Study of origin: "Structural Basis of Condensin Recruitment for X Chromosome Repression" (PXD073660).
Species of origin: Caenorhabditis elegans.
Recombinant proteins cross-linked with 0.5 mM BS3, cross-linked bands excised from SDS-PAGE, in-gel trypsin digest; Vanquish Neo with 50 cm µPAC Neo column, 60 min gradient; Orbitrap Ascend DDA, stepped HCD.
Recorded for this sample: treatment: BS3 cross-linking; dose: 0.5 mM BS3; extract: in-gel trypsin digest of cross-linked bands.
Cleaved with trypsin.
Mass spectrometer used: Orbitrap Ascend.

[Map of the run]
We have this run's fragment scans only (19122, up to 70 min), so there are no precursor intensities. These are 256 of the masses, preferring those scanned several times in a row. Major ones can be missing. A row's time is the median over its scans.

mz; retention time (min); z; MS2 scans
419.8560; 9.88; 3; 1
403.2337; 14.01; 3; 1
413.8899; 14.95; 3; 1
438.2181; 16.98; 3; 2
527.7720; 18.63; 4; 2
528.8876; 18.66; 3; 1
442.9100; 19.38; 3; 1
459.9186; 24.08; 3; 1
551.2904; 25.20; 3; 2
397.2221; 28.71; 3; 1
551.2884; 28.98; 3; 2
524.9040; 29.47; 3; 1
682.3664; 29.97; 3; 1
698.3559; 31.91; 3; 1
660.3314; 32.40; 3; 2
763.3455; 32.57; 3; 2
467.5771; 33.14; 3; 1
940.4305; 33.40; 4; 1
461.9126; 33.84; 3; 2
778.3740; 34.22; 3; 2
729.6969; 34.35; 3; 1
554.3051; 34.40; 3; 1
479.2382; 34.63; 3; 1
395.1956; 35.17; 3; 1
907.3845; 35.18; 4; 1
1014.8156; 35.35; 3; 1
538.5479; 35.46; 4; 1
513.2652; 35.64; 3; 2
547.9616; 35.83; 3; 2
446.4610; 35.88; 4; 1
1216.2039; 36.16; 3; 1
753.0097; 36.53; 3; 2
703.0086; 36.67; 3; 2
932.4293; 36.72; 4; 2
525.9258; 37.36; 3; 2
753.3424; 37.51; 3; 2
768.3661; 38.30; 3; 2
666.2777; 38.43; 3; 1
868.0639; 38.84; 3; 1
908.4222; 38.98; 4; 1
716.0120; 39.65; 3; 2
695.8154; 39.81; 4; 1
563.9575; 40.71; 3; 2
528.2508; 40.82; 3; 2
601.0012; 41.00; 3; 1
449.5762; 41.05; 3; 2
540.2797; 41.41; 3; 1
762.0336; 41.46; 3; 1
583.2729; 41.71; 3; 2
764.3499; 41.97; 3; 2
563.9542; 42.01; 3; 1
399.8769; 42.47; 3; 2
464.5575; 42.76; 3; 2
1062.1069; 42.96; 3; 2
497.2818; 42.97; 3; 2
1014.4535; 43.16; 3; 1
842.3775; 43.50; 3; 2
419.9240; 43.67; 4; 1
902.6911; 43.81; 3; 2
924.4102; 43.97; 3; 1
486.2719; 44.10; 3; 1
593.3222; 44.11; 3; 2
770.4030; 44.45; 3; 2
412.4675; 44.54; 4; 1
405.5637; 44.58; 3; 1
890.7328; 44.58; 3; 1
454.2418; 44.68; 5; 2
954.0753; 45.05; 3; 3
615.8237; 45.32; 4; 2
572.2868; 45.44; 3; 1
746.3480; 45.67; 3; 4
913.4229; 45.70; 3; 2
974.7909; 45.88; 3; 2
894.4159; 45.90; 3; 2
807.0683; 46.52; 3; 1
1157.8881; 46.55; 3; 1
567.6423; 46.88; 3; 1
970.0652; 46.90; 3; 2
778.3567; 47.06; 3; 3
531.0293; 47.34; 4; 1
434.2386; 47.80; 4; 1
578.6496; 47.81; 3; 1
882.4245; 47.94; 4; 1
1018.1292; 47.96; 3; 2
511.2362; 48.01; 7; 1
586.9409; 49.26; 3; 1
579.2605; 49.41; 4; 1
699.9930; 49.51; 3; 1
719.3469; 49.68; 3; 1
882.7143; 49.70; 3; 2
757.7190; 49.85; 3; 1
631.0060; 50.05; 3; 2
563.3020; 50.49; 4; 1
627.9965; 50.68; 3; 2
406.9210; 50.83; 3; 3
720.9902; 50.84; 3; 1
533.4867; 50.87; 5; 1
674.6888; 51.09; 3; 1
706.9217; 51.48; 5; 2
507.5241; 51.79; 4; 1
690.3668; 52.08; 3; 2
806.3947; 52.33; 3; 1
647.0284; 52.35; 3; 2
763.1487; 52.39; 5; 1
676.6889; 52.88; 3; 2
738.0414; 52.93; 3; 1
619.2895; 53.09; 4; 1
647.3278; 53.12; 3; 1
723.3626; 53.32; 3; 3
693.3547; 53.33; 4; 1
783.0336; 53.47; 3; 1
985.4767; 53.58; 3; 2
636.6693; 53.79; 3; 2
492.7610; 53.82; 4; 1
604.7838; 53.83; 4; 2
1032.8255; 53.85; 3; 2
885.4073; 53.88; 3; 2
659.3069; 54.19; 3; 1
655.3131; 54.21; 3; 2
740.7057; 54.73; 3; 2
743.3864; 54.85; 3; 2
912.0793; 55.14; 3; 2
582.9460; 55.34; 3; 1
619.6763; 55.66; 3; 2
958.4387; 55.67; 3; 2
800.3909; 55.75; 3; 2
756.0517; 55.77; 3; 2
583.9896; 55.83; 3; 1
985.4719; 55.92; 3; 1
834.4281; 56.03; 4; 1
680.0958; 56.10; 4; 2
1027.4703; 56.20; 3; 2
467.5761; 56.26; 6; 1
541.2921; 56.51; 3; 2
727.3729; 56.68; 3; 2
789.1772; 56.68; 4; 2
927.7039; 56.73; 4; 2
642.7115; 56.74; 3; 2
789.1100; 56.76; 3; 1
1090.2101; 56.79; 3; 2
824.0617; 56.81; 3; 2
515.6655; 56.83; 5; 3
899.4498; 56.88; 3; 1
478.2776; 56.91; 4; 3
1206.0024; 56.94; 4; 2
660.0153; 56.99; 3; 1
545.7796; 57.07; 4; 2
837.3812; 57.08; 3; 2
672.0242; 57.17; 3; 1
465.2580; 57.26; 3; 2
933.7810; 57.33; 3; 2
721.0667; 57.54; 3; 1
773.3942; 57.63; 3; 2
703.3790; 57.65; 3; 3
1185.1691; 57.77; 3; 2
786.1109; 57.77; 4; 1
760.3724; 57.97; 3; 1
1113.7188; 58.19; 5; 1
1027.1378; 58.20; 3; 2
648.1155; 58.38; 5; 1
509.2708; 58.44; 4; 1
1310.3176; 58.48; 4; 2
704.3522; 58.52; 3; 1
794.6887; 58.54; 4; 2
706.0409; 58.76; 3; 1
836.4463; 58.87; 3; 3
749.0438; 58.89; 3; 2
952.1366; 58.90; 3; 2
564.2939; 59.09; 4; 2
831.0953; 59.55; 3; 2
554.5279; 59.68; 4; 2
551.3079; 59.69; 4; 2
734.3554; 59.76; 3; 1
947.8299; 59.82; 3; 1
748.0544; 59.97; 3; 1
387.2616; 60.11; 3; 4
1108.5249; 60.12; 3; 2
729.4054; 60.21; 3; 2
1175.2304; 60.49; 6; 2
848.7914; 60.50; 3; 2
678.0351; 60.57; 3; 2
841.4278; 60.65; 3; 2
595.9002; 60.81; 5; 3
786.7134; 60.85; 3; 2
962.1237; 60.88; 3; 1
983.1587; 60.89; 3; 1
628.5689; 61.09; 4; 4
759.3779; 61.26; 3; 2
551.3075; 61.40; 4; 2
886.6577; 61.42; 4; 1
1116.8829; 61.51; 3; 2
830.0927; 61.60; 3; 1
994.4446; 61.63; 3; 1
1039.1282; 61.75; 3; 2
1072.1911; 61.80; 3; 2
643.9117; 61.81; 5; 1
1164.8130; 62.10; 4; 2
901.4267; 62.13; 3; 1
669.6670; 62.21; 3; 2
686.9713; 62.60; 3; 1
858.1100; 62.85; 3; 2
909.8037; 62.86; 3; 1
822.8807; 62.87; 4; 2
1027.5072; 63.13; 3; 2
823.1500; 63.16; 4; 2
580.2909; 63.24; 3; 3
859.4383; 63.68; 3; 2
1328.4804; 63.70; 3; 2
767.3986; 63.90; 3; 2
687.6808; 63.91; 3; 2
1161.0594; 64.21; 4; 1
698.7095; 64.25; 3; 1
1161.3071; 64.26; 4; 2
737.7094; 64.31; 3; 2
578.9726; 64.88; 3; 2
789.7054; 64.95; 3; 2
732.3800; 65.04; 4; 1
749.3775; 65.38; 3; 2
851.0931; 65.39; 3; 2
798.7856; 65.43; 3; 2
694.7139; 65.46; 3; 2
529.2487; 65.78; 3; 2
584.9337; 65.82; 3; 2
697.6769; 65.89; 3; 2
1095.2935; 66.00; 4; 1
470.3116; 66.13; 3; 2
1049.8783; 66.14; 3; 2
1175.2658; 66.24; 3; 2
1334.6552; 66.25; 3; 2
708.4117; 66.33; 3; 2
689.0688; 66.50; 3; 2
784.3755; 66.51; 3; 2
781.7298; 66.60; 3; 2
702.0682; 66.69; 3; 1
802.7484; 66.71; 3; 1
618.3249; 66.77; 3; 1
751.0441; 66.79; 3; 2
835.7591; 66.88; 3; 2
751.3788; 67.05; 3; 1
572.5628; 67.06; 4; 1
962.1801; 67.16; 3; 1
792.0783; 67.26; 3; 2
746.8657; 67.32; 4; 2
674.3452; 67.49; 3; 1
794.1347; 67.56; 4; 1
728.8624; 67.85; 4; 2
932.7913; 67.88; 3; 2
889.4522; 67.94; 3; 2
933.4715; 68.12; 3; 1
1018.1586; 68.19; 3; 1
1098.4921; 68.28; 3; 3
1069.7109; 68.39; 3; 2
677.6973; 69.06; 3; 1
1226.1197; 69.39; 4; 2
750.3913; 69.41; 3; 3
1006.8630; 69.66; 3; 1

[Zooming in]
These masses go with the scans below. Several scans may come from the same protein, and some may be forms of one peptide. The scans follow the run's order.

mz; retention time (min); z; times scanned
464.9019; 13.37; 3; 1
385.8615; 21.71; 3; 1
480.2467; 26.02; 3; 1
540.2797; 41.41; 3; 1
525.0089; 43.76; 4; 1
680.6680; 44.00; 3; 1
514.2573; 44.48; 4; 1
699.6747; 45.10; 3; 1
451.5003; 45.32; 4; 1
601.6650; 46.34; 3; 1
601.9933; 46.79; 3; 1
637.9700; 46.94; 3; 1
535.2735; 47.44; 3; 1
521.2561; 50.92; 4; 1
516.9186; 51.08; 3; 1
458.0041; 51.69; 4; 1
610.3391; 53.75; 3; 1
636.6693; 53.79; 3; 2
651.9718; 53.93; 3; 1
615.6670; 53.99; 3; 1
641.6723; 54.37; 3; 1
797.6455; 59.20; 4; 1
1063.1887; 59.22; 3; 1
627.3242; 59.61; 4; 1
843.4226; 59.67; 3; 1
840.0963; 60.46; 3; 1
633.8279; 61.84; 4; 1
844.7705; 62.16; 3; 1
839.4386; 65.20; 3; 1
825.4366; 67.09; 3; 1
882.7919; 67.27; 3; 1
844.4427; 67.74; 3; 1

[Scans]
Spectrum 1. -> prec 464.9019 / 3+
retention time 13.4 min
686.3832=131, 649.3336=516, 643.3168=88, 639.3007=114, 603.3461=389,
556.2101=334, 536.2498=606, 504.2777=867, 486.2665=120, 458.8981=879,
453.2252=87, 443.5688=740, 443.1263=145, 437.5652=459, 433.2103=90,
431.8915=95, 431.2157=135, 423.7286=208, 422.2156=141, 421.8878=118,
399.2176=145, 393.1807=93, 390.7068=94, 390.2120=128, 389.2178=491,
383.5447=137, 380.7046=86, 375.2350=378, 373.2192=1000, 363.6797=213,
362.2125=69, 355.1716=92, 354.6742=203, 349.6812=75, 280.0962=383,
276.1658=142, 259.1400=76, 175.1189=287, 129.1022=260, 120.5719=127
Candidates:
* EDRKNM(+15.99)VEVTR 99%
Peak annotations: 175.1189 -> y1; 259.1400 -> y2-NH3; 276.1658 -> y2; 375.2350 -> y3; 383.5447 -> y9³⁺; 421.8878 -> y10³⁺; 443.5688 -> prec-CH4SO³⁺; 458.8981 -> prec-H2O³⁺; 486.2665 -> y4-H2O; 504.2777 -> y4; 603.3461 -> y5; 643.3168 -> b5; 686.3832 -> y6-CH4SO

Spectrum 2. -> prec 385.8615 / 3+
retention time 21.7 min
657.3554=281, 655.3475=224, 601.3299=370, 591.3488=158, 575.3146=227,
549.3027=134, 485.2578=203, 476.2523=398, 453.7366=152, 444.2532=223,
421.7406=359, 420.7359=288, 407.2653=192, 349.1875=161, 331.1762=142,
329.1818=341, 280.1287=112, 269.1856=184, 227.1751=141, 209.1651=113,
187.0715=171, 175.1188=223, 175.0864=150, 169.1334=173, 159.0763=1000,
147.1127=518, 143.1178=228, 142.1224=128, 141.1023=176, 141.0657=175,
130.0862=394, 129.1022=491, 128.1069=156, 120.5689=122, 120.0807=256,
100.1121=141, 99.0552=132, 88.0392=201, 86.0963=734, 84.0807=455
Candidates:
* DAEK(+57.02)TM(+15.99)FLK 70%
Peak annotations: 84.0807 -> imm K-NH3; 86.0963 -> imm L/I; 88.0392 -> a1; 120.0807 -> imm F; 129.1022 -> y1-H2O; 130.0862 -> y1-NH3; 147.1127 -> y1; 159.0763 -> a2; 187.0715 -> b2; 407.2653 -> y3; 420.7359 -> y6²⁺; 476.2523 -> y7-H2O²⁺; 485.2578 -> y7²⁺; 591.3488 -> y5-CH4SO; 655.3475 -> y5

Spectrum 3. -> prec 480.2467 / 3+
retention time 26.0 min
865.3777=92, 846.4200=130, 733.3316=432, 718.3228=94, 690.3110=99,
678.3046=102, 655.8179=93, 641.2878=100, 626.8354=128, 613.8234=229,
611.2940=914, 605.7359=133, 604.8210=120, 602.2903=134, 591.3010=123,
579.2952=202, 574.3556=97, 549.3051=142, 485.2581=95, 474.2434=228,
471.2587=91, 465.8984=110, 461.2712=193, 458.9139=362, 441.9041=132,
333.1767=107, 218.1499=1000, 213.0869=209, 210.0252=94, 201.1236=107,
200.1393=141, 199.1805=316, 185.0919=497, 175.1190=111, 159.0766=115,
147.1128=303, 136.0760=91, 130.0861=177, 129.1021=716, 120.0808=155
Candidates:
* (+26.02)-DAEKTM(+15.99)FLKDAK 80%
Peak annotations: 120.0808 -> imm F; 129.1021 -> y1-H2O; 130.0861 -> y1-NH3; 147.1128 -> y1; 185.0919 -> a2; 200.1393 -> y2-H2O; 201.1236 -> y2-NH3; 213.0869 -> b2; 218.1499 -> y2; 333.1767 -> y3; 458.9139 -> prec-CH4SO³⁺; 461.2712 -> y4; 474.2434 -> prec-H2O³⁺; 485.2581 -> y8²⁺; 549.3051 -> y9²⁺; 574.3556 -> y5; 602.2903 -> b10-H2O²⁺; 604.8210 -> y10-H2O²⁺; 611.2940 -> b10²⁺; 613.8234 -> y10²⁺; 865.3777 -> b7

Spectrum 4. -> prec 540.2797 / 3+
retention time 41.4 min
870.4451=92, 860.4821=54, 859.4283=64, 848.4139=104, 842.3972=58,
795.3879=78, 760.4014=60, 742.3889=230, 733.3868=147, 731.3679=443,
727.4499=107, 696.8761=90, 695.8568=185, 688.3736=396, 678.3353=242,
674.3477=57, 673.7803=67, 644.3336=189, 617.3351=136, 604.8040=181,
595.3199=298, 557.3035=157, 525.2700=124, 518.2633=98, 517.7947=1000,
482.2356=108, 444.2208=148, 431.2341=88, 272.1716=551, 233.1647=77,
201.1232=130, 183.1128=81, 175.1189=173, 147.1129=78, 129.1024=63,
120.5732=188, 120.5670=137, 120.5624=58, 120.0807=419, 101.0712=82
Candidates:
* EVDRIFQSSID(+57.02)PR 90%
Peak annotations: 101.0712 -> imm Q; 120.0807 -> imm F; 175.1189 -> y1; 201.1232 -> a2; 272.1716 -> y2; 444.2208 -> y3; 482.2356 -> b4-H2O; 557.3035 -> y4; 595.3199 -> b5-H2O; 644.3336 -> y5; 695.8568 -> y11²⁺; 731.3679 -> y6; 742.3889 -> b6-H2O; 760.4014 -> b6; 842.3972 -> y7-NH3; 859.4283 -> y7; 870.4451 -> b7-H2O

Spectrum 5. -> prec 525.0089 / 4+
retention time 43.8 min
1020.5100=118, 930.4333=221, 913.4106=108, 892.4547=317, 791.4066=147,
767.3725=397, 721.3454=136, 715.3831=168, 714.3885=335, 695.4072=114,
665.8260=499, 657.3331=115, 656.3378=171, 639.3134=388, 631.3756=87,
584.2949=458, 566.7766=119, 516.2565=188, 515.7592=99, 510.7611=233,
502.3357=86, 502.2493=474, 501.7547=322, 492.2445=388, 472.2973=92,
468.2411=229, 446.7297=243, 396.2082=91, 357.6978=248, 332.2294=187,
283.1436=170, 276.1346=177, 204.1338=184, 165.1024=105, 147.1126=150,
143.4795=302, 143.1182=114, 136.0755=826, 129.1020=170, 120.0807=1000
Candidates:
* KYEAFQYFQTC(+57.02)EAVK(+57.02)K 65%
* KYEAFQYFQTC(+57.02)EAVKK(+57.02) 10%
Too few site-determining ions to place the modification firmly.
Peak annotations (top candidate): 120.0807 -> imm F; 129.1020 -> y1-H2O; 136.0755 -> imm Y; 147.1126 -> y1; 276.1346 -> FQ internal; 332.2294 -> y2; 396.2082 -> y6²⁺; 446.7297 -> y7²⁺; 492.2445 -> b4; 501.7547 -> y8-H2O²⁺; 502.2493 -> y8-NH3²⁺; 502.3357 -> y4; 510.7611 -> y8²⁺; 584.2949 -> y9²⁺; 631.3756 -> y5; 639.3134 -> b5; 665.8260 -> y10²⁺; 721.3454 -> y11-NH3²⁺; 767.3725 -> b6; 791.4066 -> y6; 892.4547 -> y7; 913.4106 -> b7-NH3; 930.4333 -> b7; 1020.5100 -> y8

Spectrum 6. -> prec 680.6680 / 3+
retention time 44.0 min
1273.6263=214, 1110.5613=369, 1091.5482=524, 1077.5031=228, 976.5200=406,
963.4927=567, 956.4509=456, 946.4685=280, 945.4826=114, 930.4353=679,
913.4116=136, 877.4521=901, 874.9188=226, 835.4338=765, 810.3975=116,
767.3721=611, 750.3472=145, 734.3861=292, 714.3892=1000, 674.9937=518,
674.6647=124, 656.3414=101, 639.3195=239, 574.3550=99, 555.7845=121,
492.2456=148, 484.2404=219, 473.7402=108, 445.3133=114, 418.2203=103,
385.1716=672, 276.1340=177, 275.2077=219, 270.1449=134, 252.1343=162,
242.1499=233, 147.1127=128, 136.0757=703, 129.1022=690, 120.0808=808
Candidates:
* KYEAFQYFQTC(+57.02)EAVKK 99%
Peak annotations: 120.0808 -> imm F; 129.1022 -> y1-H2O; 136.0757 -> imm Y; 147.1127 -> y1; 275.2077 -> y2; 276.1340 -> FQ internal; 418.2203 -> y7²⁺; 445.3133 -> y4; 473.7402 -> y8-NH3²⁺; 492.2456 -> b4; 555.7845 -> y9²⁺; 574.3550 -> y5; 639.3195 -> b5; 674.6647 -> prec-H2O³⁺; 674.9937 -> prec-NH3³⁺; 734.3861 -> y6; 750.3472 -> b6-NH3; 767.3721 -> b6; 810.3975 -> y13²⁺; 835.4338 -> y7; 874.9188 -> y14²⁺; 913.4116 -> b7-NH3; 930.4353 -> b7; 945.4826 -> y8-H2O; 946.4685 -> y8-NH3; 956.4509 -> y15²⁺; 963.4927 -> y8; 1077.5031 -> b8; 1110.5613 -> y9; 1273.6263 -> y10

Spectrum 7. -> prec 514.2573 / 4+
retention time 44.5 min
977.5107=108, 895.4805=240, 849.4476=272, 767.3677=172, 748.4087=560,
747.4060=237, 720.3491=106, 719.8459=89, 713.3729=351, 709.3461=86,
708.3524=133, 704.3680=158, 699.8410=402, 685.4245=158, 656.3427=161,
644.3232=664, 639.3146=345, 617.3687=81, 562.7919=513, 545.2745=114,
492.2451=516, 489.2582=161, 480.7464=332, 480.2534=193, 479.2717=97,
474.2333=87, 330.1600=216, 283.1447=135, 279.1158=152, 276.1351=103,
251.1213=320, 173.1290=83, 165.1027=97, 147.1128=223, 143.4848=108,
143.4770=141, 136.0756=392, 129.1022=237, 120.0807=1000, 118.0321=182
Compared with scan 6, the neutral mass is about 14.02 Da heavier. The peaks in common include scan 6's b4, b5, b6 and y1. Shifted by that mass, divided by the ion's charge: that scan's y6 to 748.4087, y7 to 849.4476, y8 to 977.5107, y9²⁺ to 562.7919.
Candidates:
* KYEAFQYFQTC(+71.04)EAVKK 70%
Peak annotations: 120.0807 -> imm F; 129.1022 -> y1-H2O; 136.0756 -> imm Y; 147.1128 -> y1; 276.1351 -> FQ internal; 474.2333 -> b4-H2O; 480.2534 -> y8-H2O²⁺; 480.7464 -> y8-NH3²⁺; 489.2582 -> y8²⁺; 492.2451 -> b4; 545.2745 -> y13³⁺; 562.7919 -> y9²⁺; 639.3146 -> b5; 644.3232 -> y10²⁺; 699.8410 -> y11-NH3²⁺; 708.3524 -> y11²⁺; 748.4087 -> y6; 767.3677 -> b6; 849.4476 -> y7; 977.5107 -> y8

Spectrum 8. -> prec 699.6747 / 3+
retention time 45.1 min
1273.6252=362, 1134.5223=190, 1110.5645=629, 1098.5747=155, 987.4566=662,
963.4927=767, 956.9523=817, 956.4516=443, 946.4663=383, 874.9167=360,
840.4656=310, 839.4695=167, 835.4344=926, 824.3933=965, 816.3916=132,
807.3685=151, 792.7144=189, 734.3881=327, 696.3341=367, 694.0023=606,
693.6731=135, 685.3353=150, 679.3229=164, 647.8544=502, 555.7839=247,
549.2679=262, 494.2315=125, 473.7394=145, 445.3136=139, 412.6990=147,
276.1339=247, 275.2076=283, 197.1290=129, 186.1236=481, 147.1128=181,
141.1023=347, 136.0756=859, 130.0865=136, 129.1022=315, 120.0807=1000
Compared with scan 6, this peptide measures about 57.02 Da heavier. Recurring here: that scan's y6, y7, y8, y9, y9²⁺, y10, y14²⁺ and y15²⁺. Shifted by that mass: that scan's b4 to 549.2679, b5 to 696.3341, b6 to 824.3933, b7 to 987.4566, b8 to 1134.5223.
Candidates:
* K(+57.02)YEAFQYFQTC(+57.02)EAVKK 65%
* (+57.02)-KYEAFQYFQTC(+57.02)EAVKK 25%
Too few site-determining ions to place the modification firmly.
Peak annotations (top candidate): 120.0807 -> imm F; 129.1022 -> y1-H2O; 130.0865 -> y1-NH3; 136.0756 -> imm Y; 147.1128 -> y1; 275.2076 -> y2; 276.1339 -> FQ internal; 412.6990 -> b6²⁺; 445.3136 -> y4; 473.7394 -> y8-NH3²⁺; 494.2315 -> b7²⁺; 549.2679 -> b4; 555.7839 -> y9²⁺; 693.6731 -> prec-H2O³⁺; 694.0023 -> prec-NH3³⁺; 696.3341 -> b5; 734.3881 -> y6; 807.3685 -> b6-NH3; 824.3933 -> b6; 835.4344 -> y7; 874.9167 -> y14²⁺; 946.4663 -> y8-NH3; 956.4516 -> y15²⁺; 956.9523 -> y15²⁺ isotope; 963.4927 -> y8; 987.4566 -> b7; 1110.5645 -> y9; 1134.5223 -> b8; 1273.6252 -> y10

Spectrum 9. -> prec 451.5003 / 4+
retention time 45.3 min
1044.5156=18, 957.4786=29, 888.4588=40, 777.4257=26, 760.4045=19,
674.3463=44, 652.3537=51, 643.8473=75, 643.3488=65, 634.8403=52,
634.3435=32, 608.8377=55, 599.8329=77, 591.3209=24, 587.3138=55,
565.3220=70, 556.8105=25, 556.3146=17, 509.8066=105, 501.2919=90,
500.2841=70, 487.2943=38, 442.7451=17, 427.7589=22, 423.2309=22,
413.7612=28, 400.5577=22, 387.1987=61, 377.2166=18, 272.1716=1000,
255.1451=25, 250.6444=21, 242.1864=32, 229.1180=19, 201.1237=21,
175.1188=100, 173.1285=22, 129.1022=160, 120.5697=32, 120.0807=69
Candidates:
* LKEVDRIFQSSIDPR 99%
Peak annotations: 120.0807 -> imm F; 173.1285 -> SI-CO internal; 175.1188 -> y1; 201.1237 -> SI internal; 229.1180 -> EV internal; 242.1864 -> b2; 250.6444 -> y4²⁺; 255.1451 -> y2-NH3; 272.1716 -> y2; 377.2166 -> b9³⁺; 387.1987 -> y3; 423.2309 -> y14⁴⁺; 427.7589 -> b7²⁺; 500.2841 -> y4; 501.2919 -> b8²⁺; 556.3146 -> b9-H2O²⁺; 556.8105 -> b9-NH3²⁺; 565.3220 -> b9²⁺; 587.3138 -> y5; 599.8329 -> b10-H2O²⁺; 608.8377 -> b10²⁺; 643.3488 -> b11-H2O²⁺; 643.8473 -> b11-H2O²⁺ isotope; 652.3537 -> b11²⁺; 674.3463 -> y6

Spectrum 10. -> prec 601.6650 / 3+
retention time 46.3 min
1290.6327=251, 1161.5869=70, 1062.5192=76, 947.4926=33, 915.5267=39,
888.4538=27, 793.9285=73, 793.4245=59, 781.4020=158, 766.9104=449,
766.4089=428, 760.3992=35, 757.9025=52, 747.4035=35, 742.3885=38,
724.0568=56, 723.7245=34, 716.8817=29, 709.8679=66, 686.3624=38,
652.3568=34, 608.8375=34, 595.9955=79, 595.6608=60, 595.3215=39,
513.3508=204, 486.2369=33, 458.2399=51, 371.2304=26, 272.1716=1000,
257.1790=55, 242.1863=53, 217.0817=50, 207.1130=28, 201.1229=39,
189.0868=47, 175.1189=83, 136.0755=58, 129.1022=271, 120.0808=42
The same neutral mass as scan 9, at another charge. Recurring here: scan 9's b2, b10²⁺, b11²⁺, y1 and y2.
Candidates:
* LKEVDRIFQSSIDPR 90%
Peak annotations: 120.0808 -> imm F; 175.1189 -> y1; 201.1229 -> SI internal; 242.1863 -> b2; 272.1716 -> y2; 371.2304 -> b3; 595.6608 -> prec-H2O³⁺; 595.9955 -> prec-H2O³⁺ isotope; 608.8375 -> b10²⁺; 652.3568 -> b11²⁺; 716.8817 -> y12²⁺; 757.9025 -> b13-NH3²⁺; 766.4089 -> b13²⁺; 766.9104 -> b13²⁺ isotope; 781.4020 -> y13²⁺

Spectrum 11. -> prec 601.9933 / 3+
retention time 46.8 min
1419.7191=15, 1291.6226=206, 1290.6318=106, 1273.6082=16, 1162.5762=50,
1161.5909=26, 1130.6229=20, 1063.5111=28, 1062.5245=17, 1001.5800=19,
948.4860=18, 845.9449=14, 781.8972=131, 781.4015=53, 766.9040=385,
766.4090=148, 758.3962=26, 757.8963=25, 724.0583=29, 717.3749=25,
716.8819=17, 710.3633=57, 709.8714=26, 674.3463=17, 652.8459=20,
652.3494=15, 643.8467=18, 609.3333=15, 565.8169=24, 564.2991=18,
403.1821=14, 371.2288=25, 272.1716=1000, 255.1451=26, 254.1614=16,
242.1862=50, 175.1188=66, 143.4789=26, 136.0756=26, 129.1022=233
Relative to scan 10, this peptide measures about 0.98 Da heavier. Shared peaks include that scan's b2, b3, y1 and y2. Moved by the same mass, divided by the ion's charge: scan 10's b10²⁺ to 609.3333, b11²⁺ to 652.8459, b13²⁺ to 766.9040, y12²⁺ to 717.3749, y13²⁺ to 781.8972.
Candidates:
* LKEVDRIFQ(+0.98)SSIDPR 98%
Peak annotations: 175.1188 -> y1; 242.1862 -> b2; 254.1614 -> y2-H2O; 255.1451 -> y2-NH3; 272.1716 -> y2; 371.2288 -> b3; 403.1821 -> SSID internal; 564.2991 -> y14³⁺; 565.8169 -> b9²⁺; 609.3333 -> b10²⁺; 643.8467 -> b11-H2O²⁺; 652.8459 -> b11²⁺; 674.3463 -> y6; 717.3749 -> y12²⁺; 757.8963 -> b13-H2O²⁺; 758.3962 -> b13-NH3²⁺; 766.9040 -> b13²⁺; 781.8972 -> y13²⁺; 845.9449 -> y14²⁺; 1001.5800 -> b8; 1130.6229 -> b9

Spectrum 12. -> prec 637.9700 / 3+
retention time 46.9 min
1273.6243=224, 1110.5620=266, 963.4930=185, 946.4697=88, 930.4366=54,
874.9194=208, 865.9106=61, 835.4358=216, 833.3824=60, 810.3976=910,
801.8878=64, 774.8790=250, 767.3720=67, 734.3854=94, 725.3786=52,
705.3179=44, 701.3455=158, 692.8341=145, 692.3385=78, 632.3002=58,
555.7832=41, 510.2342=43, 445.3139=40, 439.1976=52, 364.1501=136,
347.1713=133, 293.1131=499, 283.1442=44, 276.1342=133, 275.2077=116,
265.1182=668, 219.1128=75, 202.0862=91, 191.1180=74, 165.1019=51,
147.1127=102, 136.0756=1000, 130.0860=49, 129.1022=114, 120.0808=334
Against scan 6, this peptide measures about 128.09 Da lighter. The peaks in common include scan 6's y6, y7, y8, y9, y9²⁺, y10, y13²⁺ and y14²⁺. Moved by the same mass: that scan's b4 to 364.1501 (b3 here).
Candidates:
* YEAFQYFQTC(+57.02)EAVKK 99%
Peak annotations: 120.0808 -> imm F; 129.1022 -> y1-H2O; 130.0860 -> y1-NH3; 136.0756 -> imm Y; 147.1127 -> y1; 191.1180 -> AF-CO internal; 219.1128 -> AF internal; 265.1182 -> a2; 275.2077 -> y2; 276.1342 -> FQ internal; 293.1131 -> b2; 347.1713 -> AFQ internal; 364.1501 -> b3; 439.1976 -> FQY internal; 445.3139 -> y4; 510.2342 -> AFQY internal; 555.7832 -> y9²⁺; 632.3002 -> prec-NH3³⁺; 692.3385 -> y11-H2O²⁺; 692.8341 -> y11-NH3²⁺; 701.3455 -> y11²⁺; 734.3854 -> y6; 774.8790 -> y12²⁺; 801.8878 -> y13-NH3²⁺; 810.3976 -> y13²⁺; 835.4358 -> y7; 865.9106 -> y14-H2O²⁺; 874.9194 -> y14²⁺; 946.4697 -> y8-NH3; 963.4930 -> y8; 1110.5620 -> y9; 1273.6243 -> y10

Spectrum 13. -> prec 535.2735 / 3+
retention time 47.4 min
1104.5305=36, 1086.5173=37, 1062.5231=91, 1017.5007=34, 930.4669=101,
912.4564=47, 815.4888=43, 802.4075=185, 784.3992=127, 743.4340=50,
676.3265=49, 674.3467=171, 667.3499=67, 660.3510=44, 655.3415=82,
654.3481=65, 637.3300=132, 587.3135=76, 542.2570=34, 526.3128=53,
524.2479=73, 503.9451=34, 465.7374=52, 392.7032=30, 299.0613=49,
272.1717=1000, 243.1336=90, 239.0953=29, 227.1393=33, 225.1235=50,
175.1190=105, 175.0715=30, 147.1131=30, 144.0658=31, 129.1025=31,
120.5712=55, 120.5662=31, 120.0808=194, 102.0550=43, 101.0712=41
Relative to scan 9, the neutral mass is about 199.17 Da lighter. Shared peaks include scan 9's y1, y2, y5 and y6. Shifted by that mass, divided by the ion's charge: that scan's b9²⁺ to 465.7374 (b7²⁺ here).
Candidates:
* (+42.01)-EVDRIFQSSIDPR 85%
Peak annotations: 101.0712 -> imm Q; 102.0550 -> imm E; 120.0808 -> imm F; 144.0658 -> a1; 175.0715 -> SS internal; 175.1190 -> y1; 243.1336 -> a2; 272.1717 -> y2; 392.7032 -> b6-H2O²⁺; 465.7374 -> b7²⁺; 524.2479 -> b4-H2O; 542.2570 -> b4; 587.3135 -> y5; 637.3300 -> b5-H2O; 655.3415 -> b5; 667.3499 -> y11²⁺; 674.3467 -> y6; 784.3992 -> b6-H2O; 802.4075 -> b6; 912.4564 -> b7-H2O; 930.4669 -> b7; 1017.5007 -> b8; 1086.5173 -> b9-H2O; 1104.5305 -> b9

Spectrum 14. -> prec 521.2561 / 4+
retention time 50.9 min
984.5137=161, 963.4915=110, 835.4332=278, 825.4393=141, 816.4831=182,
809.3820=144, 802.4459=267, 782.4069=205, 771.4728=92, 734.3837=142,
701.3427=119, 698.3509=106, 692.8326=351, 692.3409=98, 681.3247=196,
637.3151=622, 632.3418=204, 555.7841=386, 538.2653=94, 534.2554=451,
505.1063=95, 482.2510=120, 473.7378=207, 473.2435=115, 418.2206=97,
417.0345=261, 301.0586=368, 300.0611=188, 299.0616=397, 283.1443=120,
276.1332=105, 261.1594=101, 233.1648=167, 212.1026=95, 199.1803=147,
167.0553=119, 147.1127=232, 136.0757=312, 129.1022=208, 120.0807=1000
Against scan 6, the neutral mass is about 42.01 Da heavier. Recurring here: that scan's y1, y6, y7, y7²⁺, y8 and y9²⁺. Shifted by that mass: scan 6's b4 to 534.2554, b5 to 681.3247, b6 to 809.3820.
Candidates:
* (+42.01)-KYEAFQYFQTC(+57.02)EAVKK 65%
Peak annotations: 120.0807 -> imm F; 129.1022 -> y1-H2O; 136.0757 -> imm Y; 147.1127 -> y1; 276.1332 -> FQ internal; 418.2206 -> y7²⁺; 473.2435 -> y8-H2O²⁺; 473.7378 -> y8-NH3²⁺; 482.2510 -> y8²⁺; 534.2554 -> b4; 555.7841 -> y9²⁺; 637.3151 -> y10²⁺; 681.3247 -> b5; 692.3409 -> y11-H2O²⁺; 692.8326 -> y11-NH3²⁺; 701.3427 -> y11²⁺; 734.3837 -> y6; 809.3820 -> b6; 835.4332 -> y7; 963.4915 -> y8

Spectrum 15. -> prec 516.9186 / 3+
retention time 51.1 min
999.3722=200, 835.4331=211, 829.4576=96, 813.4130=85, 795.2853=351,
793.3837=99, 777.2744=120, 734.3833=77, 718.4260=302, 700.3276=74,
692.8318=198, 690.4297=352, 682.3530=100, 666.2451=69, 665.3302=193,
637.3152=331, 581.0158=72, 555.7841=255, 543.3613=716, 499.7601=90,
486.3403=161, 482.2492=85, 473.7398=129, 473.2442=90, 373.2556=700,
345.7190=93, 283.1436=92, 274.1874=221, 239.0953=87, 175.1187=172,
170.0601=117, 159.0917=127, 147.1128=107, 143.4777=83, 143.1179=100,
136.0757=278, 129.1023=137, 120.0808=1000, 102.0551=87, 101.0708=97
Relative to scan 12, this peptide measures about 363.15 Da lighter. Shared peaks include scan 12's y1, y6, y7 and y9²⁺.
Candidates:
* FQYFQTC(+57.02)EAVKK 90%
Peak annotations: 101.0708 -> imm Q; 102.0551 -> imm E; 120.0808 -> imm F; 129.1023 -> y1-H2O; 136.0757 -> imm Y; 147.1128 -> y1; 473.2442 -> y8-H2O²⁺; 473.7398 -> y8-NH3²⁺; 482.2492 -> y8²⁺; 555.7841 -> y9²⁺; 637.3152 -> y10²⁺; 734.3833 -> y6; 835.4331 -> y7

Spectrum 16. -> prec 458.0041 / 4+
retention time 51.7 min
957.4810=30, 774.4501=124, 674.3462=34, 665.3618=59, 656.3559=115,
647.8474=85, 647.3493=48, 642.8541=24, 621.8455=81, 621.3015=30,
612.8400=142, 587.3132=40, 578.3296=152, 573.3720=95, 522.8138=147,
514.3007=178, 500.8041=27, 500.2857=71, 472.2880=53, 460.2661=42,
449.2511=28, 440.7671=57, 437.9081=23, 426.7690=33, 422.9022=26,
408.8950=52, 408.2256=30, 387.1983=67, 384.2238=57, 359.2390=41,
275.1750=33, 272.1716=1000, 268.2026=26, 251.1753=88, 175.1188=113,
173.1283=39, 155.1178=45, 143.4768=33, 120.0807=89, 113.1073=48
Compared with scan 10, the neutral mass is about 26.01 Da heavier. The peaks in common include scan 10's y1 and y2. Shifted by that mass, divided by the ion's charge: scan 10's b2 to 268.2026, b10²⁺ to 621.8455, b11²⁺ to 665.3618.
Candidates:
* (+26.02)-LKEVDRIFQSSIDPR 85%
Peak annotations: 120.0807 -> imm F; 175.1188 -> y1; 251.1753 -> b2-NH3; 268.2026 -> b2; 272.1716 -> y2; 384.2238 -> b6²⁺; 387.1983 -> y3; 440.7671 -> b7²⁺; 500.2857 -> y4; 514.3007 -> b8²⁺; 578.3296 -> b9²⁺; 587.3132 -> y5; 612.8400 -> b10-H2O²⁺; 621.8455 -> b10²⁺; 656.3559 -> b11-H2O²⁺; 665.3618 -> b11²⁺; 674.3462 -> y6

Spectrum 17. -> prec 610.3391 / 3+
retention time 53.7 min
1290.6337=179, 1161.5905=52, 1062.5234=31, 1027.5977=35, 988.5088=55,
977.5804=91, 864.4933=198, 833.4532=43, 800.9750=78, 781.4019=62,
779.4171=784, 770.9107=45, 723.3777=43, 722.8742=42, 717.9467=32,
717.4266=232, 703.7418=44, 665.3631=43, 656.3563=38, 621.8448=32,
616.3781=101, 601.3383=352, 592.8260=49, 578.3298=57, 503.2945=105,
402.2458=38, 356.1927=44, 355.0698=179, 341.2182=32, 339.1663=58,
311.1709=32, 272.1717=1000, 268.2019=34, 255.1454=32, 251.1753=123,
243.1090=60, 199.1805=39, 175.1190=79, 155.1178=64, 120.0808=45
The same neutral mass as scan 16, at another charge, but 2 min later. The peaks in common include scan 16's b2, b9²⁺, b10²⁺, b11²⁺, y1 and y2.
Candidates:
* (+26.02)-LKEVDRIFQSSIDPR 80%
Peak annotations: 120.0808 -> imm F; 175.1190 -> y1; 251.1753 -> b2-NH3; 255.1454 -> y2-NH3; 268.2019 -> b2; 272.1717 -> y2; 578.3298 -> b9²⁺; 621.8448 -> b10²⁺; 656.3563 -> b11-H2O²⁺; 665.3631 -> b11²⁺; 770.9107 -> b13-NH3²⁺; 779.4171 -> b13²⁺; 781.4019 -> y13²⁺; 1027.5977 -> b8

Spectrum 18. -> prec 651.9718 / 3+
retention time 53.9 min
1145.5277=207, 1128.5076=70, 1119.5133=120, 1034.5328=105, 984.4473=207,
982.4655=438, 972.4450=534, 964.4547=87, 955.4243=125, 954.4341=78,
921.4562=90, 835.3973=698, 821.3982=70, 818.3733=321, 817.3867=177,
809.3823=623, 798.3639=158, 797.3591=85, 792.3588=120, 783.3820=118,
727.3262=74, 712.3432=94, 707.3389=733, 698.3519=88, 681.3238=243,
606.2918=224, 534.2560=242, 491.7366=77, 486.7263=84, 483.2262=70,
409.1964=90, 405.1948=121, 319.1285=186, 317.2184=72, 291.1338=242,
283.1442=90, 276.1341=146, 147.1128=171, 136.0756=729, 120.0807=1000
Candidates:
* (+42.01)-KYEAFQYFQTC(+57.02)EAVK 65%
Peak annotations: 120.0807 -> imm F; 136.0756 -> imm Y; 147.1128 -> y1; 276.1341 -> FQ internal; 317.2184 -> y3; 405.1948 -> b6²⁺; 409.1964 -> y7-H2O²⁺; 483.2262 -> y8-NH3²⁺; 486.7263 -> b7²⁺; 491.7366 -> y8²⁺; 534.2560 -> b4; 606.2918 -> y5; 681.3238 -> b5; 707.3389 -> y6; 792.3588 -> b6-NH3; 809.3823 -> b6; 817.3867 -> y7-H2O; 818.3733 -> y7-NH3; 835.3973 -> y7; 954.4341 -> b7-H2O; 955.4243 -> b7-NH3; 964.4547 -> y8-H2O; 972.4450 -> b7; 982.4655 -> y8; 1119.5133 -> b8; 1128.5076 -> y9-NH3; 1145.5277 -> y9

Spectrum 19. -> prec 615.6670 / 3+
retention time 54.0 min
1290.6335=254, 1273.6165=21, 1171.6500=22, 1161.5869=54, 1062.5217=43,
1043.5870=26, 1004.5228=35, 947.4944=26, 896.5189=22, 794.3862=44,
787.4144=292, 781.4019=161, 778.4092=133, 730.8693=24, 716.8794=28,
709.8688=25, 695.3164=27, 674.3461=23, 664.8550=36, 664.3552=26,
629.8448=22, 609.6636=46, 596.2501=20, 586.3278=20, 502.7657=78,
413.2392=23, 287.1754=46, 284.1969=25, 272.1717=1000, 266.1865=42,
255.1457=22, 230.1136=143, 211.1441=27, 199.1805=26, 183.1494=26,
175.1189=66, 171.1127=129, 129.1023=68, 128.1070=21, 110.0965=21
Compared with scan 10, this peptide measures about 42.01 Da heavier. Shared peaks include that scan's y1, y2, y12²⁺ and y13²⁺. Shifted by that mass, divided by the ion's charge: scan 10's b2 to 284.1969, b3 to 413.2392, b10²⁺ to 629.8448, b13²⁺ to 787.4144.
Candidates:
* (+42.01)-LKEVDRIFQSSIDPR 85%
Peak annotations: 128.1070 -> a1; 175.1189 -> y1; 255.1457 -> y2-NH3; 266.1865 -> b2-H2O; 272.1717 -> y2; 284.1969 -> b2; 413.2392 -> b3; 586.3278 -> b9²⁺; 609.6636 -> prec-H2O³⁺; 629.8448 -> b10²⁺; 664.3552 -> b11-H2O²⁺; 664.8550 -> b11-H2O²⁺ isotope; 674.3461 -> y6; 716.8794 -> y12²⁺; 778.4092 -> b13-H2O²⁺; 781.4019 -> y13²⁺; 787.4144 -> b13²⁺; 896.5189 -> b7; 1043.5870 -> b8; 1171.6500 -> b9

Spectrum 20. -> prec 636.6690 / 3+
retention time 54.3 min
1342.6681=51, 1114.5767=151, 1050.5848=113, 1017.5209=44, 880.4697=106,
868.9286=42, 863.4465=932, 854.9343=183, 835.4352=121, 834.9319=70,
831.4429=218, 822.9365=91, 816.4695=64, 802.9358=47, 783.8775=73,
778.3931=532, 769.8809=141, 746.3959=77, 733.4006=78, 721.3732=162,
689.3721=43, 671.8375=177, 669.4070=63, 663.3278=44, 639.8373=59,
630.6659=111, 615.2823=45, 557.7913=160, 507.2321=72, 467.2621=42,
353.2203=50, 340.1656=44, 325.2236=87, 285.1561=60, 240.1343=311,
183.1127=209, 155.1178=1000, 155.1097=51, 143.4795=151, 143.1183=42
Candidates:
* (+26.02)-GVGLNVNNPHFLIM(+15.99)QGR 80%
Peak annotations: 155.1178 -> a2; 183.1127 -> b2; 240.1343 -> b3; 285.1561 -> GLN internal; 325.2236 -> a4; 353.2203 -> b4; 467.2621 -> b5; 507.2321 -> y4; 557.7913 -> y9²⁺; 630.6659 -> prec-H2O³⁺; 639.8373 -> y11-CH4SO²⁺; 663.3278 -> y11-NH3²⁺; 669.4070 -> y6-CH4SO; 671.8375 -> y11²⁺; 689.3721 -> y12-CH4SO²⁺; 721.3732 -> y12²⁺; 733.4006 -> y6; 746.3959 -> y13-CH4SO²⁺; 769.8809 -> y13-NH3²⁺; 778.3931 -> y13²⁺; 802.9358 -> y14-CH4SO²⁺; 816.4695 -> y7-CH4SO; 831.4429 -> y15-CH4SO²⁺; 834.9319 -> y14²⁺; 835.4352 -> y14²⁺ isotope; 854.9343 -> y15-NH3²⁺; 863.4465 -> y15²⁺; 880.4697 -> y7; 1017.5209 -> y8; 1050.5848 -> y9-CH4SO; 1114.5767 -> y9; 1342.6681 -> y11

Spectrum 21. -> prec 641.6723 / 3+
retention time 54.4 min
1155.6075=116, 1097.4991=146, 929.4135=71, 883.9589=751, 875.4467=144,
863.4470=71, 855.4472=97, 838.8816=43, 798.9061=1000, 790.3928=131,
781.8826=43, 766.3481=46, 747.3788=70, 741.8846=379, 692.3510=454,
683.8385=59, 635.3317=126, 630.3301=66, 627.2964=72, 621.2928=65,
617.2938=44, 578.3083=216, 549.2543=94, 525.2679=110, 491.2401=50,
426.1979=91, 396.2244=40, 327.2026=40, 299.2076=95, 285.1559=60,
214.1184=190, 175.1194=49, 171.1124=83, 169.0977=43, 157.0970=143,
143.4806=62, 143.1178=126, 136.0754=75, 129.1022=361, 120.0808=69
Candidates:
* GVGLNVNNPH(+57.02)FLIMQGR 65%
Peak annotations: 120.0808 -> imm F; 129.1022 -> a2; 143.1178 -> GL-CO internal; 157.0970 -> b2; 171.1124 -> GL internal; 175.1194 -> y1; 214.1184 -> b3; 285.1559 -> GLN internal; 299.2076 -> a4; 327.2026 -> b4; 491.2401 -> y4; 578.3083 -> y9²⁺; 635.3317 -> y10²⁺; 683.8385 -> y11-NH3²⁺; 692.3510 -> y11²⁺; 741.8846 -> y12²⁺; 790.3928 -> y13-NH3²⁺; 798.9061 -> y13²⁺; 855.4472 -> y14²⁺; 875.4467 -> y15-NH3²⁺; 883.9589 -> y15²⁺; 1155.6075 -> y9

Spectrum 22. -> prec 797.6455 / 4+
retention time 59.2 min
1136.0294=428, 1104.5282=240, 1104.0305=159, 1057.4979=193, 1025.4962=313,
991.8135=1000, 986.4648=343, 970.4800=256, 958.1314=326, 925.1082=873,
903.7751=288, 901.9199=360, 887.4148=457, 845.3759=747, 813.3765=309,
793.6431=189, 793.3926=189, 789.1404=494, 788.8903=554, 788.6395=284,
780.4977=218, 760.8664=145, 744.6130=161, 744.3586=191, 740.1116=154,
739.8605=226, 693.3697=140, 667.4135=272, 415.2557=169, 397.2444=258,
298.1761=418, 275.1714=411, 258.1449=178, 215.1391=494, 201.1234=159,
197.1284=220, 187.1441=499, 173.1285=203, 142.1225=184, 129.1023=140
Candidates:
* ITTVLNMKPEEILGM(+31.99)VEEAAGTKM(+15.99)YDQK 20%
* ITTVLNM(+31.99)KPEEILGMVEEAAGTKM(+15.99)YDQK 15%
Too few site-determining ions to place the modification firmly.
Peak annotations (top candidate): 129.1023 -> y1-H2O; 173.1285 -> TV-CO internal; 187.1441 -> a2; 197.1284 -> b2-H2O; 201.1234 -> TV internal; 215.1391 -> b2; 258.1449 -> y2-NH3; 275.1714 -> y2; 298.1761 -> b3-H2O; 397.2444 -> b4-H2O; 415.2557 -> b4; 793.3926 -> prec-NH3⁴⁺; 793.6431 -> prec-NH3⁴⁺ isotope; 887.4148 -> y23³⁺; 925.1082 -> y24³⁺; 958.1314 -> y25³⁺; 986.4648 -> y8; 991.8135 -> y26³⁺; 1025.4962 -> y27³⁺; 1057.4979 -> y9

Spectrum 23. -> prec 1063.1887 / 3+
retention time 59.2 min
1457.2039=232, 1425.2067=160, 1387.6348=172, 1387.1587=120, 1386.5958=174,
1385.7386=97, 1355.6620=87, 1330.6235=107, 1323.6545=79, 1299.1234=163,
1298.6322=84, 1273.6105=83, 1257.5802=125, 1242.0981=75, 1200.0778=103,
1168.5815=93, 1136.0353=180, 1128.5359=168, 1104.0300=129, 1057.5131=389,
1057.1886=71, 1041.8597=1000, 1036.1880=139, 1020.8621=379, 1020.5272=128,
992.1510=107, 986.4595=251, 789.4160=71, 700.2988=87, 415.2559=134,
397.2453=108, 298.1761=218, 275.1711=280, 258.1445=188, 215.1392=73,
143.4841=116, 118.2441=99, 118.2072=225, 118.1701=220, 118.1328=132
Candidates:
* ITTVLNMKPEEILGM(+31.99)VEEAAGTKM(+15.99)YDQK 20%
* ITTVLNM(+31.99)KPEEILGMVEEAAGTKM(+15.99)YDQK 15%
Too few site-determining ions to place the modification firmly.
Peak annotations (top candidate): 215.1392 -> b2; 258.1445 -> y2-NH3; 275.1711 -> y2; 298.1761 -> b3-H2O; 397.2453 -> b4-H2O; 415.2559 -> b4; 700.2988 -> y5; 986.4595 -> y8; 1041.8597 -> prec-CH4SO³⁺; 1057.1886 -> prec-H2O³⁺; 1128.5359 -> y10; 1257.5802 -> y11; 1330.6235 -> y23²⁺; 1387.1587 -> y24²⁺; 1457.2039 -> b26²⁺

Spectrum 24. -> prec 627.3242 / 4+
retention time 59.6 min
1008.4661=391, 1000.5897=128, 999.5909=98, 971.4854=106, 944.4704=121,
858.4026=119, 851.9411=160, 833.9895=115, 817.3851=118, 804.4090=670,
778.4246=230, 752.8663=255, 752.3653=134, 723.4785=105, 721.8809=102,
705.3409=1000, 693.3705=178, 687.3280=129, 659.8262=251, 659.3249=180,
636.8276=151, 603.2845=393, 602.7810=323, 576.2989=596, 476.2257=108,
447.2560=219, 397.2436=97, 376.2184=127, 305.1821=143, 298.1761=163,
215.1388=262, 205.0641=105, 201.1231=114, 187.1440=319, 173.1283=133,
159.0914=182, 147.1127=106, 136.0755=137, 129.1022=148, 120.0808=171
Candidates:
* ITTVLNM(+15.99)KPEEILGM(+15.99)VEEAAGTK 99%
Peak annotations: 129.1022 -> y1-H2O; 147.1127 -> y1; 173.1283 -> TV-CO internal; 187.1440 -> a2; 201.1231 -> TV internal; 205.0641 -> GM(+15.99) internal; 215.1388 -> b2; 298.1761 -> b3-H2O; 305.1821 -> y3; 376.2184 -> y4; 397.2436 -> b4-H2O; 447.2560 -> y5; 476.2257 -> y9²⁺; 576.2989 -> y6; 636.8276 -> b11²⁺; 687.3280 -> y7-H2O; 693.3705 -> b12²⁺; 705.3409 -> y7; 778.4246 -> b14²⁺; 804.4090 -> y8; 851.9411 -> b15²⁺; 944.4704 -> y10-CH4SO; 1008.4661 -> y10

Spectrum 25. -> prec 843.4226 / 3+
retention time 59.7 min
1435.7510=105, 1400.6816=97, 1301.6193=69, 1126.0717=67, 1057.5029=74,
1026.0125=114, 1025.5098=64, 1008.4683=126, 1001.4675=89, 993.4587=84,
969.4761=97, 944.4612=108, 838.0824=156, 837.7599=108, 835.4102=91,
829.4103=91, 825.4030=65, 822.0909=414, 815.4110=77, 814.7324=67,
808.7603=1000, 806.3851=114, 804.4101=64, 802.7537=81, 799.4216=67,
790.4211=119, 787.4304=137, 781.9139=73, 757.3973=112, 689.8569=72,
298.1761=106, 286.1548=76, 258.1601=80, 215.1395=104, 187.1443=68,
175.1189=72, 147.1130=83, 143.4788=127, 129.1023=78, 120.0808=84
Candidates:
* ITTVLNMKPEEILGM(+15.99)VEEAAGTK + a potassium ion in place of a proton (+37.956 Da) (site open) 40%
Peak annotations: 129.1023 -> y1-H2O; 147.1130 -> y1; 187.1443 -> a2; 215.1395 -> b2; 298.1761 -> b3-H2O; 804.4101 -> y8; 822.0909 -> prec-CH4SO³⁺; 1008.4683 -> y10; 1057.5029 -> y19²⁺

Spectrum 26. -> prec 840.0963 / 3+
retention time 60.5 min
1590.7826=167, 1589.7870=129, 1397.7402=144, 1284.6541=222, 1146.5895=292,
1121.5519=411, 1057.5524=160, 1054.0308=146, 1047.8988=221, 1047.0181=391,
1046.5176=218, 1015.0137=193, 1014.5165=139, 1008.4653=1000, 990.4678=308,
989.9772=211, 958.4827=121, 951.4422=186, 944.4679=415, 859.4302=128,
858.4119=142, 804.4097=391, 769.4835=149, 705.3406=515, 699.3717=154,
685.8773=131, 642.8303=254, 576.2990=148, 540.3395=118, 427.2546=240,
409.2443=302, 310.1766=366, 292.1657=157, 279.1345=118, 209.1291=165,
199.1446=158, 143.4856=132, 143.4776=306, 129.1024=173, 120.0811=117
Candidates:
* ITT(+27.99)VLNMKPEEILGM(+15.99)VEEAAGTK 15%
* IT(+27.99)TVLNMKPEEILGM(+15.99)VEEAAGTK 15%
Too few site-determining ions to place the modification firmly.
Peak annotations (top candidate): 129.1024 -> y1-H2O; 576.2990 -> y6; 642.8303 -> b11²⁺; 699.3717 -> b12²⁺; 705.3406 -> y7; 804.4097 -> y8; 859.4302 -> y16²⁺; 944.4679 -> y10-CH4SO; 951.4422 -> y9; 990.4678 -> y10-H2O; 1008.4653 -> y10; 1057.5524 -> y11-CH4SO; 1121.5519 -> y11; 1284.6541 -> b11; 1397.7402 -> b12; 1589.7870 -> y15; 1590.7826 -> y15 isotope

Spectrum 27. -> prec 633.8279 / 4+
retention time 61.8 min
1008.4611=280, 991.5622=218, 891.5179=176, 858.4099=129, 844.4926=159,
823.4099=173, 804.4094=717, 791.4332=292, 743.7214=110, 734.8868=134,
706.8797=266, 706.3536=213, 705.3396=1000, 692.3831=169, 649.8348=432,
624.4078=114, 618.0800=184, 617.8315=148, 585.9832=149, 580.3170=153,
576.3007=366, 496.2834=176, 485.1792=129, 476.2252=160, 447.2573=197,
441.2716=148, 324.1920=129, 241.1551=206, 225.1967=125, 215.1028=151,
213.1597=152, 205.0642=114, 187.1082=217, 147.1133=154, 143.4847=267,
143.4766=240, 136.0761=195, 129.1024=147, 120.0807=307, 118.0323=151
Candidates: no peptide assigned

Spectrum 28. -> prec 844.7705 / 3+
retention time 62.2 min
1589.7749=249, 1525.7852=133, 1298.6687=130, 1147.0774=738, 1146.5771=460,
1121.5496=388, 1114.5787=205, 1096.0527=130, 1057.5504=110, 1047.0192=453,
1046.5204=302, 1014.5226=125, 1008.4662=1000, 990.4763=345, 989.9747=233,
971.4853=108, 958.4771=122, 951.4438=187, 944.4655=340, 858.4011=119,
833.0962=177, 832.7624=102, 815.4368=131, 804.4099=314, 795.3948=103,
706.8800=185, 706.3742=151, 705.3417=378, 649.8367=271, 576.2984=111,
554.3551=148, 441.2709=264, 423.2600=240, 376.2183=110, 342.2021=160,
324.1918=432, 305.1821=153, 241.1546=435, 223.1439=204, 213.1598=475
Candidates:
* (+42.01)-ITTVLNMKPEEILGM(+15.99)VEEAAGTK 45%
Peak annotations: 305.1821 -> y3; 376.2183 -> y4; 576.2984 -> y6; 649.8367 -> b11²⁺; 705.3417 -> y7; 706.3742 -> b12²⁺; 706.8800 -> b12²⁺ isotope; 795.3948 -> y15²⁺; 804.4099 -> y8; 815.4368 -> b7; 944.4655 -> y10-CH4SO; 951.4438 -> y9; 1008.4662 -> y10; 1057.5504 -> y11-CH4SO; 1121.5496 -> y11; 1298.6687 -> b11; 1589.7749 -> y15

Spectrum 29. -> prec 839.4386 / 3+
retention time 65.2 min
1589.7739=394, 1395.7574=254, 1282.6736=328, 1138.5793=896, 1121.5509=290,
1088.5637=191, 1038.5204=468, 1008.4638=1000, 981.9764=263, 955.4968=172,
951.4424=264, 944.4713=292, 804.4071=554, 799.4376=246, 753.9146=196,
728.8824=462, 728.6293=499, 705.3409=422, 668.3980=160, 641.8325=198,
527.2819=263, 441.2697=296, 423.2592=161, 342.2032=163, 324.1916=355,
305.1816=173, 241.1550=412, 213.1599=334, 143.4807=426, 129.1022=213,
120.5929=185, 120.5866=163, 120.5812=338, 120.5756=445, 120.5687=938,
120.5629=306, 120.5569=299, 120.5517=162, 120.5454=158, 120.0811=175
Against scan 24, this peptide measures about 10.03 Da heavier. The peaks in common include that scan's y3, y7, y8 and y10. Moved by the same mass, divided by the ion's charge: scan 24's b11²⁺ to 641.8325.
Candidates:
* (+26.02)-ITTVLNMKPEEILGM(+15.99)VEEAAGTK 60%
Peak annotations: 129.1022 -> y1-H2O; 213.1599 -> a2; 241.1550 -> b2; 305.1816 -> y3; 324.1916 -> b3-H2O; 342.2032 -> b3; 423.2592 -> b4-H2O; 441.2697 -> b4; 641.8325 -> b11²⁺; 668.3980 -> b6; 705.3409 -> y7; 799.4376 -> b7; 804.4071 -> y8; 944.4713 -> y10-CH4SO; 951.4424 -> y9; 981.9764 -> y18²⁺; 1008.4638 -> y10; 1038.5204 -> y19²⁺; 1121.5509 -> y11; 1138.5793 -> y21²⁺; 1282.6736 -> b11; 1395.7574 -> b12; 1589.7739 -> y15

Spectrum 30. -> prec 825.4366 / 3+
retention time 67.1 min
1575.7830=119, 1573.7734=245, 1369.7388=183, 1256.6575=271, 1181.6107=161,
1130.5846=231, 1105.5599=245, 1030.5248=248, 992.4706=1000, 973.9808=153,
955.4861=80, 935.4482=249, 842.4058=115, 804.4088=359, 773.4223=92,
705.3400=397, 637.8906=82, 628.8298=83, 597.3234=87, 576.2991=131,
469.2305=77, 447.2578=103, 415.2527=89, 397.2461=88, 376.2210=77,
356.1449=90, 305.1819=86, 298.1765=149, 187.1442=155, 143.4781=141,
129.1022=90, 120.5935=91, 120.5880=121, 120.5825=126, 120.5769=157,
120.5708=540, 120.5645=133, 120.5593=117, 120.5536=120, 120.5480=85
Relative to scan 24, the neutral mass is about 31.98 Da lighter. Shared peaks include scan 24's y3, y4, y5, y6, y7 and y8.
Candidates:
* ITTVLNMKPEEILGMVEEAAGTK 99%
Peak annotations: 129.1022 -> y1-H2O; 187.1442 -> a2; 298.1765 -> b3-H2O; 305.1819 -> y3; 356.1449 -> PEE internal; 376.2210 -> y4; 397.2461 -> b4-H2O; 415.2527 -> b4; 447.2578 -> y5; 469.2305 -> PEEI internal; 576.2991 -> y6; 628.8298 -> b11²⁺; 705.3400 -> y7; 773.4223 -> b7; 804.4088 -> y8; 935.4482 -> y9; 973.9808 -> y18²⁺; 992.4706 -> y10; 1030.5248 -> y19²⁺; 1105.5599 -> y11; 1130.5846 -> y21²⁺; 1256.6575 -> b11; 1369.7388 -> b12; 1573.7734 -> y15

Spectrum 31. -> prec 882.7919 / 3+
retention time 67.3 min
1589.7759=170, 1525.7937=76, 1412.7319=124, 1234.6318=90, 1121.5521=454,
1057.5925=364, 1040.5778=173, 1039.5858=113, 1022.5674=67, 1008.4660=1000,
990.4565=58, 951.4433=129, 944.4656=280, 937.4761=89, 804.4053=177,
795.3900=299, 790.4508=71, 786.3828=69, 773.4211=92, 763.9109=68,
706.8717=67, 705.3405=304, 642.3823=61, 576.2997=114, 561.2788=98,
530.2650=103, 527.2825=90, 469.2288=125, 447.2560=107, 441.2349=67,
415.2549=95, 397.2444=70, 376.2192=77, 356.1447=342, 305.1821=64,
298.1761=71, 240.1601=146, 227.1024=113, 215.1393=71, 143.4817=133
Relative to scan 24, this peptide measures about 140.09 Da heavier. Shared peaks include scan 24's y3, y4, y5, y6, y7, y8 and y10.
Candidates:
* RITTVLNMKPEEILGM(+15.99)VEEAAGTK 90%
Peak annotations: 215.1393 -> IT internal; 227.1024 -> PE internal; 305.1821 -> y3; 356.1447 -> PEE internal; 376.2192 -> y4; 415.2549 -> ITTV internal; 447.2560 -> y5; 469.2288 -> PEEI internal; 561.2788 -> y11²⁺; 576.2997 -> y6; 705.3405 -> y7; 786.3828 -> y15-H2O²⁺; 795.3900 -> y15²⁺; 804.4053 -> y8; 944.4656 -> y10-CH4SO; 951.4433 -> y9; 990.4565 -> y10-H2O; 1008.4660 -> y10; 1121.5521 -> y11; 1234.6318 -> y12; 1589.7759 -> y15

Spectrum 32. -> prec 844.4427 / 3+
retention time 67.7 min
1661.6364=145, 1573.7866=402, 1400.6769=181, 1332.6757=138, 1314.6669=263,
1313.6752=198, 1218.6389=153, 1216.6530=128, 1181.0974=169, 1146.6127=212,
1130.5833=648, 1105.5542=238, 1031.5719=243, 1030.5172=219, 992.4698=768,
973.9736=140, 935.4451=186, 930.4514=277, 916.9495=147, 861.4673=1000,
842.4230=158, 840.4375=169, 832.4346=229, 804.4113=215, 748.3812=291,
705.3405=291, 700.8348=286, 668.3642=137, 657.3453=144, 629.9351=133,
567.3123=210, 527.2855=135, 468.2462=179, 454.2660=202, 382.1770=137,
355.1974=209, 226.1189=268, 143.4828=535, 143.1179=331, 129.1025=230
Compared with scan 30, the neutral mass is about 57.02 Da heavier. Shared peaks include scan 30's y8, y9, y10, y11, y15, y18²⁺, y19²⁺ and y21²⁺. Moved by the same mass, divided by the ion's charge: scan 30's b11 to 1313.6752, b11²⁺ to 657.3453.
Candidates:
* (+57.02)-ITTVLNMKPEEILGMVEEAAGTK 75%
Peak annotations: 129.1025 -> y1-H2O; 143.1179 -> a1; 355.1974 -> b3-H2O; 454.2660 -> b4-H2O; 657.3453 -> b11²⁺; 705.3405 -> y7; 804.4113 -> y8; 842.4230 -> y16-H2O²⁺; 916.9495 -> y17²⁺; 935.4451 -> y9; 973.9736 -> y18²⁺; 992.4698 -> y10; 1030.5172 -> y19²⁺; 1105.5542 -> y11; 1130.5833 -> y21²⁺; 1181.0974 -> y22²⁺; 1218.6389 -> y12; 1313.6752 -> b11; 1573.7866 -> y15

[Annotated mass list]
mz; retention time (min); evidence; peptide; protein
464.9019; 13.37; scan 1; EDRKNM(+15.99)VEVTR; mix-1
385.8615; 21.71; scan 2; DAEK(+57.02)TM(+15.99)FLK (uncertain); mix-1, if the peptide is right
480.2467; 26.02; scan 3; (+26.02)-DAEKTM(+15.99)FLKDAK (uncertain); mix-1, if the peptide is right
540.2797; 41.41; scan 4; EVDRIFQSSID(+57.02)PR; mix-1
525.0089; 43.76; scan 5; KYEAFQYFQTC(+57.02)EAVK(+57.02)K (uncertain); mix-1, if the peptide is right
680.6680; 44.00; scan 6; KYEAFQYFQTC(+57.02)EAVKK; mix-1
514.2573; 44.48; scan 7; KYEAFQYFQTC(+71.04)EAVKK (uncertain); mix-1, if the peptide is right
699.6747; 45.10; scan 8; K(+57.02)YEAFQYFQTC(+57.02)EAVKK (site uncertain); mix-1
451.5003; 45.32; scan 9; LKEVDRIFQSSIDPR; mix-1
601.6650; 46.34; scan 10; LKEVDRIFQSSIDPR; mix-1
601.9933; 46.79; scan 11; LKEVDRIFQ(+0.98)SSIDPR; mix-1
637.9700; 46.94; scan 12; YEAFQYFQTC(+57.02)EAVKK; mix-1
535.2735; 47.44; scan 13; (+42.01)-EVDRIFQSSIDPR; mix-1
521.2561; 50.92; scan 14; (+42.01)-KYEAFQYFQTC(+57.02)EAVKK (uncertain); mix-1, if the peptide is right
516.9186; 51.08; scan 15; FQYFQTC(+57.02)EAVKK; mix-1
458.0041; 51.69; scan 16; (+26.02)-LKEVDRIFQSSIDPR; mix-1
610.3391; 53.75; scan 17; (+26.02)-LKEVDRIFQSSIDPR (uncertain); mix-1, if the peptide is right
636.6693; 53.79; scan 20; (+26.02)-GVGLNVNNPHFLIM(+15.99)QGR (uncertain); mix-1, if the peptide is right
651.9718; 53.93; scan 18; (+42.01)-KYEAFQYFQTC(+57.02)EAVK (uncertain); mix-1, if the peptide is right
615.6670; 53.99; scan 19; (+42.01)-LKEVDRIFQSSIDPR; mix-1
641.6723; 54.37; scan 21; GVGLNVNNPH(+57.02)FLIMQGR (uncertain); mix-1, if the peptide is right
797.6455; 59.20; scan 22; ITTVLNMKPEEILGM(+31.99)VEEAAGTKM(+15.99)YDQK (only a guess); mix-1, if the peptide is right
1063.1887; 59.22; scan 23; ITTVLNMKPEEILGM(+31.99)VEEAAGTKM(+15.99)YDQK (only a guess); mix-1, if the peptide is right
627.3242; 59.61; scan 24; ITTVLNM(+15.99)KPEEILGM(+15.99)VEEAAGTK; mix-1
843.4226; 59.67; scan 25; ITTVLNMKPEEILGM(+15.99)VEEAAGTK with a potassium ion in place of a proton (+37.956 Da) (unlocalised) (only a guess); mix-1, if the peptide is right
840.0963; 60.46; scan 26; ITT(+27.99)VLNMKPEEILGM(+15.99)VEEAAGTK (only a guess); mix-1, if the peptide is right
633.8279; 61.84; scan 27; not assigned; -
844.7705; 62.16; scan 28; (+42.01)-ITTVLNMKPEEILGM(+15.99)VEEAAGTK (only a guess); mix-1, if the peptide is right
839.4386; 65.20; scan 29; (+26.02)-ITTVLNMKPEEILGM(+15.99)VEEAAGTK (uncertain); mix-1, if the peptide is right
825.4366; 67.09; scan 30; ITTVLNMKPEEILGMVEEAAGTK; mix-1
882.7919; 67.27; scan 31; RITTVLNMKPEEILGM(+15.99)VEEAAGTK; mix-1
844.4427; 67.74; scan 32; (+57.02)-ITTVLNMKPEEILGMVEEAAGTK (uncertain); mix-1, if the peptide is right

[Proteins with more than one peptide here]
- Scans 1, 4, 6, 8, 9, 10, 11, 12, 13, 15, 16, 19, 24, 30 and 31: 8 peptides of Mitotic chromosome and X-chromosome-associated protein mix-1 (mix-1, Q09591). These scans cover residues 150-173, 193-207, 213-223 and 234-249 of its 1244 residues. Scans 2, 3, 5, 7, 14, 17, 18, 20, 21, 22, 23, 25, 26, 28, 29 and 32 may belong here too.